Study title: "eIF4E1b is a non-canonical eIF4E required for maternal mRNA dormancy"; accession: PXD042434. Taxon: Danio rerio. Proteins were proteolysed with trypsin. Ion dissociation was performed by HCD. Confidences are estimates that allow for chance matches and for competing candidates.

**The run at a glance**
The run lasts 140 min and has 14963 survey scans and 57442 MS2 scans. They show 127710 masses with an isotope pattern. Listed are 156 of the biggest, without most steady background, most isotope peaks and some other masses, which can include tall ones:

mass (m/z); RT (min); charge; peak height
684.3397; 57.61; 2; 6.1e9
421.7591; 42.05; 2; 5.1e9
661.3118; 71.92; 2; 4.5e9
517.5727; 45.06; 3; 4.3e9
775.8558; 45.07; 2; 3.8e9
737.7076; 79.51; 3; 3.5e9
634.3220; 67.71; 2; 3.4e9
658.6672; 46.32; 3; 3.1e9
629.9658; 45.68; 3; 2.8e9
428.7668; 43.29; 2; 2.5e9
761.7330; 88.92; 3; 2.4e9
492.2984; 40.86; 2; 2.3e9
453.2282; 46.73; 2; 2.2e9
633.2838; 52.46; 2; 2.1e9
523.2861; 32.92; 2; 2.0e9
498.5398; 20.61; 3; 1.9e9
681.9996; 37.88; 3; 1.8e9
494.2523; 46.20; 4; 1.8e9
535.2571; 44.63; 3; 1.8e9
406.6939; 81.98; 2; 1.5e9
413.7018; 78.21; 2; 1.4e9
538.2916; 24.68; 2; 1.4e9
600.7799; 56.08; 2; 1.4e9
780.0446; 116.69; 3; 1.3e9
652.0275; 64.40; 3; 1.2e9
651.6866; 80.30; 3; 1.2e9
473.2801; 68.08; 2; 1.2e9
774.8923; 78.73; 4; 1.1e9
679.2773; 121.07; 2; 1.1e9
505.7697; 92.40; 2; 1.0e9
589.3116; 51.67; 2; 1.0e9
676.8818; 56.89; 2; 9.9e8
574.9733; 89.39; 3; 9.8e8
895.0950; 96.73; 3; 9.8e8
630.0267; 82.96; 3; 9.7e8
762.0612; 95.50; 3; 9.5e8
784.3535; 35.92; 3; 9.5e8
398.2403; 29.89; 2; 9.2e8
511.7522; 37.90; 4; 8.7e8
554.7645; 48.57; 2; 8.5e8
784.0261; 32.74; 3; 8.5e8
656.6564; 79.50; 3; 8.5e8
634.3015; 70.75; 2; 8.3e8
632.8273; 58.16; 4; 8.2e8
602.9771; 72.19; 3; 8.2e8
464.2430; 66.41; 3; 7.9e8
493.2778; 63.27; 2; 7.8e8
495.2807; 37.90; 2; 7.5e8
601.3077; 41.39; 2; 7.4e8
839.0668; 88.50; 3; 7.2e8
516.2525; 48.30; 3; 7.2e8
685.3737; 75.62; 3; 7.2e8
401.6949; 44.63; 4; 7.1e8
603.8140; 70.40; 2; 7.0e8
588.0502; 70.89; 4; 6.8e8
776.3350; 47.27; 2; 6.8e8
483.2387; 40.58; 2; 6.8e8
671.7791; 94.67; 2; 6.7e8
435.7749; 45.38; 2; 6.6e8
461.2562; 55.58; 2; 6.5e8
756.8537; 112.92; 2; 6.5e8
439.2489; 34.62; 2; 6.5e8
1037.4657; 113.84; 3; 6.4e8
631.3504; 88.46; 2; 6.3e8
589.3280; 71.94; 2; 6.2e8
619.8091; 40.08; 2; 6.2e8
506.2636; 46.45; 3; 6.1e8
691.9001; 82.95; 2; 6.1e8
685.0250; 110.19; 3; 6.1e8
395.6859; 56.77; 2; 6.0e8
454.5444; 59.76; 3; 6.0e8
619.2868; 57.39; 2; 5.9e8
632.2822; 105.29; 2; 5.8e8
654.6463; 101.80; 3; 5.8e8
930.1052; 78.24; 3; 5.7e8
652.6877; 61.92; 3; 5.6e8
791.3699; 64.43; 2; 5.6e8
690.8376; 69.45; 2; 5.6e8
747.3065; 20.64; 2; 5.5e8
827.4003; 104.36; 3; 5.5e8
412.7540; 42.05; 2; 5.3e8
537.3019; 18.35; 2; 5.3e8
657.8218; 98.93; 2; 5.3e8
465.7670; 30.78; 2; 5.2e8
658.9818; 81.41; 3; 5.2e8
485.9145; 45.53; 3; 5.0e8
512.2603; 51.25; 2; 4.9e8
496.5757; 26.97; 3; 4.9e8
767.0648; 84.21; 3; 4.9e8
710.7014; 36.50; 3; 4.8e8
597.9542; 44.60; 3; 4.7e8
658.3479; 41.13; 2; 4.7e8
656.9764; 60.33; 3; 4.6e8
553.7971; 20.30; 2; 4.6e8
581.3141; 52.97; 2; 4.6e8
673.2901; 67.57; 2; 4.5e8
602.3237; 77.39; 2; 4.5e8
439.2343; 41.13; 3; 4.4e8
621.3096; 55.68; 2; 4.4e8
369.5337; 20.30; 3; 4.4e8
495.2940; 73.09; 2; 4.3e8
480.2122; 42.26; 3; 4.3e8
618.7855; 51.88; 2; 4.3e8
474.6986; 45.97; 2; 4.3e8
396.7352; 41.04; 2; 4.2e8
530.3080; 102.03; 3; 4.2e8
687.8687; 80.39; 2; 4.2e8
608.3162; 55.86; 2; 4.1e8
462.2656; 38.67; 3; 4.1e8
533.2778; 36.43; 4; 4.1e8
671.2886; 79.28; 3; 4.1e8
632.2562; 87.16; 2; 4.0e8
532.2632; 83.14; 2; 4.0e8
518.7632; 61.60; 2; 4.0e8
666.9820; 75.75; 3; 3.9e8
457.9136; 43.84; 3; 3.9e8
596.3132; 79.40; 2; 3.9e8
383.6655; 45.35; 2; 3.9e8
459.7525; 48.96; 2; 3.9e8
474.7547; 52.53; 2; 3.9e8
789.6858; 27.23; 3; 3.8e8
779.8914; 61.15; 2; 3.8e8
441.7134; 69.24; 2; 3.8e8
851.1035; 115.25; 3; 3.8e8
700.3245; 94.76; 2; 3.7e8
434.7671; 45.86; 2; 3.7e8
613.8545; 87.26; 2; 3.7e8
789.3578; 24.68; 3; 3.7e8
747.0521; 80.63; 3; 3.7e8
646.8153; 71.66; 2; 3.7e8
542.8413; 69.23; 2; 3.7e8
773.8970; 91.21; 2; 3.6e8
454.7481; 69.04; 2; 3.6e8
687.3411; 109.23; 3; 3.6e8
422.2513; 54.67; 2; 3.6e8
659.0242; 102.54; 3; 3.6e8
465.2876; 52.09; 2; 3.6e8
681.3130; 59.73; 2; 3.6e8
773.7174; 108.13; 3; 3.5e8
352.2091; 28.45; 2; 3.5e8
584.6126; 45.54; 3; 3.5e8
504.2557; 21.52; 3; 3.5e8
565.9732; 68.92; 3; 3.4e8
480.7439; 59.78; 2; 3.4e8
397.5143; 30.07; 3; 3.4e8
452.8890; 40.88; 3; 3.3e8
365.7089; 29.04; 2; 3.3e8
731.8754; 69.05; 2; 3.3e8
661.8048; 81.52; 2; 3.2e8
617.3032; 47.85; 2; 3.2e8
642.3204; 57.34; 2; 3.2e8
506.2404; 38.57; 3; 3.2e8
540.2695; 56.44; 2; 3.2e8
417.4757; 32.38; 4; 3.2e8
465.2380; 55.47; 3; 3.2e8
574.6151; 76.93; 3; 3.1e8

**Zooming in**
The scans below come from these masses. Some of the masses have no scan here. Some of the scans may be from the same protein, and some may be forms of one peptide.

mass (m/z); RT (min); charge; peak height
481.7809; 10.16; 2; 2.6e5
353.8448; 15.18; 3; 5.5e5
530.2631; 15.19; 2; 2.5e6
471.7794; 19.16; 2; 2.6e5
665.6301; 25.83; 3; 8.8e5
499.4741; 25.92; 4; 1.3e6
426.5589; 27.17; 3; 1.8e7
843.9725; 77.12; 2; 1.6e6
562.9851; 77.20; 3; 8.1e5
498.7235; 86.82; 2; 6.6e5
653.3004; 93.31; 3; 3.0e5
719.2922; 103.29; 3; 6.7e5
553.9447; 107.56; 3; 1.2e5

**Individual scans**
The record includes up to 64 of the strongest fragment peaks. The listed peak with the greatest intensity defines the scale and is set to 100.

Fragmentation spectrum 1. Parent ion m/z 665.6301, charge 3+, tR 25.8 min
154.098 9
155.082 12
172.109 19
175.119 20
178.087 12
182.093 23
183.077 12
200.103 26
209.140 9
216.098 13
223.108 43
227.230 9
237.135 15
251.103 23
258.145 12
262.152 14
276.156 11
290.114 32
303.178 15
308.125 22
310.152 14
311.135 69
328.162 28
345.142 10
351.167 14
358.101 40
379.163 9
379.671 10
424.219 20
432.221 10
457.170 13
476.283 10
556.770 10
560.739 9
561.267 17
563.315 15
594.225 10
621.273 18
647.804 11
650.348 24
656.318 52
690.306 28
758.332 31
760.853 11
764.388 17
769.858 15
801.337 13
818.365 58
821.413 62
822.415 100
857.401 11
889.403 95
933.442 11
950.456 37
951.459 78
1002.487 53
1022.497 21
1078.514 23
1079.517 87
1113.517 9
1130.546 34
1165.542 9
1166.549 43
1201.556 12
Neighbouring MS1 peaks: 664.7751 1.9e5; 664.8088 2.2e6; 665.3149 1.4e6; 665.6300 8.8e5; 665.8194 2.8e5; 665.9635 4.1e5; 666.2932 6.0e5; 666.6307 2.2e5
What it could be: {"AC[+45.9877]HVHTVDQTVHTDEEK": 0.90}
Source protein: Enolase-phosphatase E1 (enoph1, Q6GMI7)
Identified fragments:
- y(2), 276.156
- y(5), 621.273
- y(6), 758.332
- y(6)^2+, 379.671
- y(7), 857.401
- y(13)^2+, 769.858
- b(3), 358.101
- b(4), 457.170
- b(5), 594.225
- y(2)-H2O, 258.145
- y(13)-H2O^2+, 760.853
- b(10)-H2O^2+, 560.739
Another precursor seems to contribute: YSGAEGNSSTLSR, charge 2, m/z 664.81; its peaks: y(1) 175.119, b(2) 251.103, y(2) 262.152, b(3) 308.125, b(4) 379.163, y(4) 476.283, y(5) 563.315, y(6) 650.348, y(7) 764.388, y(8) 821.413, y(9) 950.456, y(11) 1078.514, y(12) 1165.542

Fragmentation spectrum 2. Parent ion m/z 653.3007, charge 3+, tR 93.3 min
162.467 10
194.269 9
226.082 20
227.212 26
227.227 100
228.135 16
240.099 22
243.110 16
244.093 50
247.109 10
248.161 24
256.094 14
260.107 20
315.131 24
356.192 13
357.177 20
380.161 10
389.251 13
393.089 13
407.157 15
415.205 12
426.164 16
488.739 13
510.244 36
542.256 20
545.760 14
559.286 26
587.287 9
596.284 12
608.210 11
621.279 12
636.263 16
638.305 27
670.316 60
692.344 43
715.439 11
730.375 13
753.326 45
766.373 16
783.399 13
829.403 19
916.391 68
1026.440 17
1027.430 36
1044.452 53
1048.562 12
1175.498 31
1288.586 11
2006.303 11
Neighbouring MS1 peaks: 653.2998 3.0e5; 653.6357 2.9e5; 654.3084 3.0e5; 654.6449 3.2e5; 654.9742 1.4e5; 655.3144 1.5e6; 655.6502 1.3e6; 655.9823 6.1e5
What it could be: {"INEANQLMQYDQC[+45.9877]LTK": 0.90}
Source protein: Polypeptide N-acetylgalactosaminyltransferase (galnt7, Q502M4)
Identified fragments:
- y(2), 248.161
- y(4), 510.244
- y(5), 638.305
- y(6), 753.326
- y(7), 916.391
- y(8), 1044.452
- y(9), 1175.498
- y(10), 1288.586
- b(2), 228.135
- b(3), 357.177
- b(5), 542.256
- b(6), 670.316
- b(7), 783.399
- y(4)-NH3^2+, 247.109
- y(5)-NH3, 621.279
- y(8)-H2O, 1026.440
- y(8)-NH3, 1027.430
- b(7)-NH3, 766.373
- int NE-H2O, 226.082
- int NQ, 243.110
- int NE, 244.093
- int MQ, 260.107
- int NEA, 315.131
- int NQL, 356.192
- int DQC[+45.9877], 393.089
- int QYD, 407.157

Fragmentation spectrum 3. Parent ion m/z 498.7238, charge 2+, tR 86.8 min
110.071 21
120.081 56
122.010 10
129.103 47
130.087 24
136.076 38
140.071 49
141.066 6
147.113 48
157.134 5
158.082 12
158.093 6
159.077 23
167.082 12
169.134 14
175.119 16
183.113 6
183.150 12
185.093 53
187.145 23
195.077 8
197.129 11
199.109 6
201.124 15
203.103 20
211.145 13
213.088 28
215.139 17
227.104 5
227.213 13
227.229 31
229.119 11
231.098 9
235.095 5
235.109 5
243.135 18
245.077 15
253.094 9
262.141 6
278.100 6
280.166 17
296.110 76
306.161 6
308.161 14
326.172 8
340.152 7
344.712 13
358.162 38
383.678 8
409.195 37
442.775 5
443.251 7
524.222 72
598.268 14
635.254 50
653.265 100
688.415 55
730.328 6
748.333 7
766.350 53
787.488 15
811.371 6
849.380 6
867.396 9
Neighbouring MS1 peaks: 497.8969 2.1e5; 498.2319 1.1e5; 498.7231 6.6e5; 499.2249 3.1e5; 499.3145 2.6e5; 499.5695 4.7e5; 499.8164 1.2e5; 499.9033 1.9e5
What it could be: {"ETLEDLC[+45.9877]K": 0.90}
Source protein: Spliceosome associated factor 3, U4/U6 recycling protein (sart3, B3DJT0)
Identified fragments:
- y(1), 147.113
- y(2), 296.110
- y(3), 409.195
- y(4), 524.222
- y(5), 653.265
- y(6), 766.350
- y(6)^2+, 383.678
- y(7), 867.396
- b(2), 231.098
- y(1)-H2O, 129.103
- y(1)-NH3, 130.087
- y(2)-H2O, 278.100
- y(5)-H2O, 635.254
- y(6)-H2O, 748.333
- y(7)-H2O, 849.380
- b(2)-H2O, 213.088
- b(3)-H2O, 326.172
- a(2), 203.103
- int TL-CO, 187.145
- int TL-H2O, 197.129
- int DL-CO, 201.124
- int TL, 215.139
- int DL, 229.119
- int LE, 243.135
- int ED, 245.077
- int LED-H2O, 340.152
- int LED, 358.162

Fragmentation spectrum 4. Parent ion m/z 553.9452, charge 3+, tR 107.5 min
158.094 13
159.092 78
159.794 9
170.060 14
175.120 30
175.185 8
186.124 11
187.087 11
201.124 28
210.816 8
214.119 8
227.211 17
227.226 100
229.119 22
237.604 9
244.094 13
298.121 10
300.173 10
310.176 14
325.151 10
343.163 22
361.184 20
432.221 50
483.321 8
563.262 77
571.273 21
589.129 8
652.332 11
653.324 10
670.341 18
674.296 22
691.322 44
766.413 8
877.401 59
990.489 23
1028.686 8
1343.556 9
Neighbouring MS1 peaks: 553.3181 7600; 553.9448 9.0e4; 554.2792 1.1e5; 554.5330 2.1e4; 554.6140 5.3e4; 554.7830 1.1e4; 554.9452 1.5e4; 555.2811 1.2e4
What it could be: {"EVVENVLWQMAADR": 0.99}
Source protein: Enolase-phosphatase E1 (enoph1, Q6GMI7)
Identified fragments:
- y(1), 175.120
- y(3), 361.184
- y(4), 432.221
- y(5), 563.262
- y(6), 691.322
- y(7), 877.401
- y(8), 990.489
- b(2), 229.119
- b(5), 571.273
- b(6), 670.341
- y(1)-NH3, 158.094
- y(6)-NH3, 674.296
- b(3)-H2O, 310.176
- b(6)-H2O, 652.332
- a(2), 201.124
- int NV-CO, 186.124
- int NV, 214.119
- int EN, 244.094
- int LW, 300.173
- int VEN-H2O, 325.151
- int VEN, 343.163
- imm. W, 159.092

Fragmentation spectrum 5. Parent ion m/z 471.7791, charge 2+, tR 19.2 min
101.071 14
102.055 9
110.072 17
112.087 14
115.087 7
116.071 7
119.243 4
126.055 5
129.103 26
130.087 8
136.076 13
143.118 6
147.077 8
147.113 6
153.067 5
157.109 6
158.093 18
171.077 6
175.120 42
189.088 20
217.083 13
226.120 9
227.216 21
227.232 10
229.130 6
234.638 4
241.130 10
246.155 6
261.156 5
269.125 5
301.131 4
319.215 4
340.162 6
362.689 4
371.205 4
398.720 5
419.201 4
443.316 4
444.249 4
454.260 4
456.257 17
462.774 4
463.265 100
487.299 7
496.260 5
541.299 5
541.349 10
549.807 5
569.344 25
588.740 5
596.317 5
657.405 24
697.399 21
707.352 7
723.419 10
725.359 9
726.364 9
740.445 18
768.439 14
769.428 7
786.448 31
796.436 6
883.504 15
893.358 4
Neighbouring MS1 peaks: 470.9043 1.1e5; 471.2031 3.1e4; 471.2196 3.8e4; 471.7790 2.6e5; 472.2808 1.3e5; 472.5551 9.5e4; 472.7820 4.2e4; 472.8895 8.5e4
What it could be: {"REGLIQAR": 0.99}
Source protein: Polypeptide N-acetylgalactosaminyltransferase (galnt7, Q502M4)
Identified fragments:
- y(1), 175.120
- y(2), 246.155
- y(4), 487.299
- y(6), 657.405
- y(7), 786.448
- b(4), 456.257
- b(5), 569.344
- b(6), 697.399
- b(7), 768.439
- y(1)-H2O, 157.109
- y(1)-NH3, 158.093
- y(2)-NH3, 229.130
- y(7)-NH3, 769.428
- b(2)-NH3, 269.125
- a(5), 541.349
- a(7), 740.445
- p-H2O^2+, 462.774
- p-NH3^2+, 463.265
- imm. Q, 101.071
- imm. E, 102.055
- imm. R-NH3, 112.087

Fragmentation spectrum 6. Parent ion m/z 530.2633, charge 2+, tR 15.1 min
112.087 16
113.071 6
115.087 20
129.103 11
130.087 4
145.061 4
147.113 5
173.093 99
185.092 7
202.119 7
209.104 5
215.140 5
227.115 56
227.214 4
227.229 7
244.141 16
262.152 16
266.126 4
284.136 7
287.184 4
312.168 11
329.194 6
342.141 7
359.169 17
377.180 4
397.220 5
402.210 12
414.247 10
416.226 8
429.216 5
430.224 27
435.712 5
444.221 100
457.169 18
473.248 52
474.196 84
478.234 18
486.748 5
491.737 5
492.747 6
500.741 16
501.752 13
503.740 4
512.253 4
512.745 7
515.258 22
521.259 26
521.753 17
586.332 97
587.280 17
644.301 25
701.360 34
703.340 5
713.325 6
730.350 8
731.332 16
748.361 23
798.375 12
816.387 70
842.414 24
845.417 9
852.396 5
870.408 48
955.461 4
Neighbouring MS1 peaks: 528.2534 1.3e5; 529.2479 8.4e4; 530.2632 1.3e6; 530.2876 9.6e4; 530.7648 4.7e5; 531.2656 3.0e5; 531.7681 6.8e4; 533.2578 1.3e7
What it could be: {"SVSAAGGGGSGPR": 0.85, "something unlisted": 0.15}
Source protein: Sterile alpha motif domain-containing protein 1 isoform X1 (samd1b, A0A8M2BB29)
Identified fragments:
- y(3), 329.194
- y(4), 416.226
- y(5), 473.248
- y(12)^2+, 486.748
- b(8), 587.280
- b(9), 644.301
- b(10), 731.332
- y(3)-NH3, 312.168
- y(12)-NH3, 955.461
- y(12)-NH3^2+, 478.234
- b(7)-H2O, 512.253
- b(10)-H2O, 713.325
- a(10), 703.340
- p-H2O^2+, 521.259
- p-NH3^2+, 521.753
- imm. R-NH3, 112.087

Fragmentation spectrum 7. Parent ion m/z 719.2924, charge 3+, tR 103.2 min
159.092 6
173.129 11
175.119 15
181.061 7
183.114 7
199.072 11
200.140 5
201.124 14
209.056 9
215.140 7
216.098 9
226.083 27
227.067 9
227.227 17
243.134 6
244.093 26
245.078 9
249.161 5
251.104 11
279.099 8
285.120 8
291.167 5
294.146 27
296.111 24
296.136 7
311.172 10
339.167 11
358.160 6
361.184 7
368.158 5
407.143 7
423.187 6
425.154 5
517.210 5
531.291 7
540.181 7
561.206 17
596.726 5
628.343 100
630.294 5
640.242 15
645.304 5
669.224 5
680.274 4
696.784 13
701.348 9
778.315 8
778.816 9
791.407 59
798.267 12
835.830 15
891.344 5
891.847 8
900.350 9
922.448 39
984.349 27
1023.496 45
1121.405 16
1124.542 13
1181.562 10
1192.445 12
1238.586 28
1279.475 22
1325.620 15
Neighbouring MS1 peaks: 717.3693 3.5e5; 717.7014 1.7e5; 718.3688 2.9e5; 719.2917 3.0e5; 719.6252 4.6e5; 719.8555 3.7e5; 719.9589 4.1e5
What it could be: {"ENLEDYLSAHWEEDEC[+45.9877]K": 0.90}
Source protein: Enolase-phosphatase E1 (enoph1, Q6GMI7)
Identified fragments:
- y(2), 296.111
- y(3), 425.154
- y(4), 540.181
- y(5), 669.224
- y(6), 798.267
- y(7), 984.349
- y(8), 1121.405
- y(8)^2+, 561.206
- y(9), 1192.445
- y(9)^2+, 596.726
- y(10), 1279.475
- y(10)^2+, 640.242
- y(11)^2+, 696.784
- y(12)^2+, 778.315
- y(13)^2+, 835.830
- y(14)^2+, 900.350
- b(2), 244.093
- y(3)-H2O, 407.143
- y(14)-H2O^2+, 891.344
- b(2)-H2O, 226.083
- b(2)-NH3, 227.067
- b(3)-H2O, 339.167
- a(2), 216.098
- int SAH, 296.136
- int LED, 358.160
- imm. W, 159.092
- y(12)^2+ iso1, 778.816
- y(14)-H2O^2+ iso1, 891.847

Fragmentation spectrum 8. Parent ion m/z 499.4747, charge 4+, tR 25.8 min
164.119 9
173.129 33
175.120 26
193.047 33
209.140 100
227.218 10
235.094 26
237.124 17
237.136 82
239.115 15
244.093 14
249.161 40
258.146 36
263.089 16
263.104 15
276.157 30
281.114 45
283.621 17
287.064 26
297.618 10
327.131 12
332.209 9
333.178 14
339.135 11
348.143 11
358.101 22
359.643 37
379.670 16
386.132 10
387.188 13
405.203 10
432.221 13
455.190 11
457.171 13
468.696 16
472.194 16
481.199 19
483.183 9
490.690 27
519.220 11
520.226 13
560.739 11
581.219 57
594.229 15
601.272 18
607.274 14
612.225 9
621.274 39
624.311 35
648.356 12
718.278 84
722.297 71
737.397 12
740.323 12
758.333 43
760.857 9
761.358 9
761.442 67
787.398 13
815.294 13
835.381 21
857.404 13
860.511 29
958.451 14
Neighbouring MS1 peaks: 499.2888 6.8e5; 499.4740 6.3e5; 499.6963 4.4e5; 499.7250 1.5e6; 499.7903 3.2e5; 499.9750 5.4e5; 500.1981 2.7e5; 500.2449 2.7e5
Same neutral mass as scan 1, in a different charge state and at about the same time. The peaks in common include that scan's b(3), b(4), b(5), y(2), y(5), y(6), y(6)^2+ and y(7).
What it could be: {"AC[+45.9877]HVHTVDQTVHTDEEK": 0.90}
Source protein: Enolase-phosphatase E1 (enoph1, Q6GMI7)
Identified fragments:
- y(2), 276.157
- y(3), 405.203
- y(4), 520.226
- y(5), 621.274
- y(6), 758.333
- y(6)^2+, 379.670
- y(7), 857.404
- y(8), 958.451
- y(10)^2+, 601.272
- b(3), 358.101
- b(4), 457.171
- b(5), 594.229
- b(5)^2+, 297.618
- b(6)^2+, 348.143
- b(8)^2+, 455.190
- b(9)^2+, 519.220
- y(2)-H2O, 258.146
- y(3)-H2O, 387.188
- y(6)-H2O, 740.323
- y(13)-H2O^2+, 760.857
- b(6)-H2O^2+, 339.135
- b(10)-H2O^2+, 560.739
- a(2), 193.047
- int C[+45.9877]HV, 386.132
- int HTDE, 483.183
- y(13)-H2O^2+ iso1, 761.358

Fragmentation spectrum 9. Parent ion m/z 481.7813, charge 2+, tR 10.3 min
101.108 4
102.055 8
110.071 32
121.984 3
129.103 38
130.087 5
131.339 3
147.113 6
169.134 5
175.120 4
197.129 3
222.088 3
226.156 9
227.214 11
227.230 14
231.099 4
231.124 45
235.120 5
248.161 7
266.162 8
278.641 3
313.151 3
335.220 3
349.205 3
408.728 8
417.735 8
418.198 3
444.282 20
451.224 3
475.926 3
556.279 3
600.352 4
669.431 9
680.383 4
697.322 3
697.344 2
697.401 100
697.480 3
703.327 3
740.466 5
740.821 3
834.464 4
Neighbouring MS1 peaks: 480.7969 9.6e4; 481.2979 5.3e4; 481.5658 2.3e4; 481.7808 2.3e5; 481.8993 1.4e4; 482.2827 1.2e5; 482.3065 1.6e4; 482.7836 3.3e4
What it could be: {"KHPTNLPR": 0.90}
Source protein: Apoptosis inhibitor 5 (api5, R4GDP5)
Identified fragments:
- y(1), 175.120
- y(5), 600.352
- y(6), 697.401
- y(6)^2+, 349.205
- y(7), 834.464
- y(7)^2+, 417.735
- b(2), 266.162
- y(6)-NH3, 680.383
- y(7)-H2O^2+, 408.728
- a(1), 101.108
- a(3), 335.220
- int HP, 235.120
- int PTN, 313.151
- imm. H, 110.071

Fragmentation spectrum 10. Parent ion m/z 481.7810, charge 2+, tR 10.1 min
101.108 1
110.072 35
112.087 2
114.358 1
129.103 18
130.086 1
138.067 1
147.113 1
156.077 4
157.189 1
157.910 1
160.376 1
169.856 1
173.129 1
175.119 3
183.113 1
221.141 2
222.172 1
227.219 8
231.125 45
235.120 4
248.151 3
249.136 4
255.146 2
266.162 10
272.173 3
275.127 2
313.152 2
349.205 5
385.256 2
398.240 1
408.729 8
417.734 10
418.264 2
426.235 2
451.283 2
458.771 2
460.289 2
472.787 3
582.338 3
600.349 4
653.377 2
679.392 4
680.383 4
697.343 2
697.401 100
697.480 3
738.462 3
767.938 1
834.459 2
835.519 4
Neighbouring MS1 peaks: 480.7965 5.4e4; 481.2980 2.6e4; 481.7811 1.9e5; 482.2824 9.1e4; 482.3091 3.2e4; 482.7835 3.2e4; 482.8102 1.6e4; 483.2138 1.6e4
The same precursor as scan 9 and at about the same time. Shared peaks include that scan's b(2), y(1), y(5), y(6), y(6)^2+, y(7) and y(7)^2+.
What it could be: {"KHPTNLPR": 0.99}
Source protein: Apoptosis inhibitor 5 (api5, R4GDP5)
Identified fragments:
- y(1), 175.119
- y(2), 272.173
- y(3), 385.256
- y(5), 600.349
- y(6), 697.401
- y(6)^2+, 349.205
- y(7), 834.459
- y(7)^2+, 417.734
- b(2), 266.162
- y(2)-NH3, 255.146
- y(5)-H2O, 582.338
- y(6)-H2O, 679.392
- y(7)-H2O^2+, 408.729
- b(2)-H2O, 248.151
- b(2)-NH3, 249.136
- a(1), 101.108
- int HP, 235.120
- int PTN, 313.152
- int PTNL, 426.235
- imm. H, 110.072
- imm. R-NH3, 112.087

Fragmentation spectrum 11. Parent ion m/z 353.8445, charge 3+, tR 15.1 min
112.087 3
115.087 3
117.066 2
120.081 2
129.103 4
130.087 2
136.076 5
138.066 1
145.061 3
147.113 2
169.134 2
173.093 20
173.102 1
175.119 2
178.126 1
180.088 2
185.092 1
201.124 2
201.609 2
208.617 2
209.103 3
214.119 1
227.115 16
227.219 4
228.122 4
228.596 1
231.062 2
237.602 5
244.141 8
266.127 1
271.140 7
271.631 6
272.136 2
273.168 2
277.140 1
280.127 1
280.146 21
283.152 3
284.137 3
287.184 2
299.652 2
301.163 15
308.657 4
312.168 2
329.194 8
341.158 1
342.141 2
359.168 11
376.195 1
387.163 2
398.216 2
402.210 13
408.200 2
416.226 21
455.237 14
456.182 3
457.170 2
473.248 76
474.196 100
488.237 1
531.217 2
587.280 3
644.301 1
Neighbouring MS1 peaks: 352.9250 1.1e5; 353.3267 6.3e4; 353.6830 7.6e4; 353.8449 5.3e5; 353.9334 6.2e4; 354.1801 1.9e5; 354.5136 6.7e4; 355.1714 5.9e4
Same neutral mass as scan 6, in a different charge state and at about the same time. The peaks in common include scan 6's b(8), b(9), y(3), y(4) and y(5).
What it could be: {"SVSAAGGGGSGPR": 0.90}
Source protein: Sterile alpha motif domain-containing protein 1 isoform X1 (samd1b, A0A8M2BB29)
Identified fragments:
- y(1), 175.119
- y(3), 329.194
- y(4), 416.226
- y(4)^2+, 208.617
- y(5), 473.248
- b(8), 587.280
- b(9), 644.301
- y(3)-NH3, 312.168
- y(4)-H2O, 398.216
- y(5)-H2O, 455.237
- y(5)-H2O^2+, 228.122
- imm. R-NH3, 112.087

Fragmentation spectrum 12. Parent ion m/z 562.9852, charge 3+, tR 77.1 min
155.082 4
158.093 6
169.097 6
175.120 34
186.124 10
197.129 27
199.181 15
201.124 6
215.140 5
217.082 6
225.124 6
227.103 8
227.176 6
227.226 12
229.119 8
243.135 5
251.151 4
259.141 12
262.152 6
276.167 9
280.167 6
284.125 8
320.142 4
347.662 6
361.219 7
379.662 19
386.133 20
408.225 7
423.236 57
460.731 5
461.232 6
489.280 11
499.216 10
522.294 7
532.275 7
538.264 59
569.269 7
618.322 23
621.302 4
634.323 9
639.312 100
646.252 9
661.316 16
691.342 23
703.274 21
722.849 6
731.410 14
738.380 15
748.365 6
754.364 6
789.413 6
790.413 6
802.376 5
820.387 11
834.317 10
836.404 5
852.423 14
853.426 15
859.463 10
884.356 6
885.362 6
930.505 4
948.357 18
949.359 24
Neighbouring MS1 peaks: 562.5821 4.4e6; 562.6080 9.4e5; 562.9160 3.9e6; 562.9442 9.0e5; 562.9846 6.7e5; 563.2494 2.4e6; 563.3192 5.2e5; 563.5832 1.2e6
What it could be: {"LIGLTGTTAQIEQVSR": 0.99}
Source protein: Protein SCO1 homolog, mitochondrial (sco1, E7FD19)
Identified fragments:
- y(1), 175.120
- y(2), 262.152
- y(3), 361.219
- y(4), 489.280
- y(5), 618.322
- y(6), 731.410
- y(7), 859.463
- y(8), 930.505
- b(2), 227.176
- y(1)-NH3, 158.093
- a(2), 199.181

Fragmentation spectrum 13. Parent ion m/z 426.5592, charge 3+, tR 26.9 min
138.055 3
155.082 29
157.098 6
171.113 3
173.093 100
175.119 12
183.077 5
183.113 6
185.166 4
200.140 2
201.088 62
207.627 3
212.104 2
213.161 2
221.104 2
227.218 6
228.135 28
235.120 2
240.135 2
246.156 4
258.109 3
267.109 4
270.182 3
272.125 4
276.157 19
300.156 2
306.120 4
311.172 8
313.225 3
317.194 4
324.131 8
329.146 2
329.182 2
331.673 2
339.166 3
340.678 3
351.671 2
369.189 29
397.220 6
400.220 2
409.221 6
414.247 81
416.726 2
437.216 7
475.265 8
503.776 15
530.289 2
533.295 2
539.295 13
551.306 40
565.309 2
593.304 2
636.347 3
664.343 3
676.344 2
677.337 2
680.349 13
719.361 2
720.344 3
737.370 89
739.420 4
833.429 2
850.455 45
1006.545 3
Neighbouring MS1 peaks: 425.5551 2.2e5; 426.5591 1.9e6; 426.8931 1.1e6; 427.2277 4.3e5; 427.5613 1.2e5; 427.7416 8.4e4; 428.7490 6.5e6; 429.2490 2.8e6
What it could be: {"AEAGVLGEHPAAR": 0.75, "something unlisted": 0.25}
Identified fragments:
- y(1), 175.119
- y(2), 246.156
- y(3), 317.194
- y(4), 414.247
- y(4)^2+, 207.627
- y(5), 551.306
- y(5)^2+, 276.157
- y(6), 680.349
- y(6)^2+, 340.678
- y(7), 737.370
- y(7)^2+, 369.189
- y(8), 850.455
- y(9)^2+, 475.265
- y(10), 1006.545
- y(10)^2+, 503.776
- y(11)^2+, 539.295
- b(2), 201.088
- b(3), 272.125
- b(4), 329.146
- y(4)-NH3, 397.220
- y(6)-H2O^2+, 331.673
- y(7)-H2O, 719.361
- y(7)-NH3, 720.344
- y(8)-NH3, 833.429
- y(8)-H2O^2+, 416.726
- y(11)-H2O^2+, 530.289
- b(2)-H2O, 183.077
- a(2), 173.093
- int GV, 157.098
- int LG, 171.113
- int VL-CO, 185.166
- int VL, 213.161
- int AGV, 228.135
- int HP, 235.120
- int PAA, 240.135
- int EAG, 258.109
- int EH, 267.109
- int GVL, 270.182
- int LGE, 300.156
- int GEH-H2O, 306.120
- int GEH, 324.131
- int LGEH, 437.216

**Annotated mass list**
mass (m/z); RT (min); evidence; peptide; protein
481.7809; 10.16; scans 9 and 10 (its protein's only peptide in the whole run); KHPTNLPR; api5 (rests on one peptide)
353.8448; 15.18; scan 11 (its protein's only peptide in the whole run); SVSAAGGGGSGPR; samd1b (rests on one peptide)
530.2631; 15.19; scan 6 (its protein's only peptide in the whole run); SVSAAGGGGSGPR; samd1b (rests on one peptide)
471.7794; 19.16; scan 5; REGLIQAR; galnt7
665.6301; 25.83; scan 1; AC[+45.9877]HVHTVDQTVHTDEEK; enoph1
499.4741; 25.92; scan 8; AC[+45.9877]HVHTVDQTVHTDEEK; enoph1
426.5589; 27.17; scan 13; AEAGVLGEHPAAR (uncertain); -
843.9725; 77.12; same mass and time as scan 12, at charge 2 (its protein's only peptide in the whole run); LIGLTGTTAQIEQVSR; sco1 (rests on one peptide)
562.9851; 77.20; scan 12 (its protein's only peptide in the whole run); LIGLTGTTAQIEQVSR; sco1 (rests on one peptide)
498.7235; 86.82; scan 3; ETLEDLC[+45.9877]K; sart3
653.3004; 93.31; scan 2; INEANQLMQYDQC[+45.9877]LTK; galnt7
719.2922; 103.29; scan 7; ENLEDYLSAHWEEDEC[+45.9877]K; enoph1
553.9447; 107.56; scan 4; EVVENVLWQMAADR; enoph1

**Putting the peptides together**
- Scans 1, 4, 7 and 8: 3 peptides of Enolase-phosphatase E1 (enoph1, Q6GMI7). These scans cover residues 37-53, 72-88 and 92-105 of its 261 residues.
- Scans 2 and 5: 2 peptides of Polypeptide N-acetylgalactosaminyltransferase (galnt7, Q502M4). These scans cover residues 272-279 and 568-583 of its 652 residues.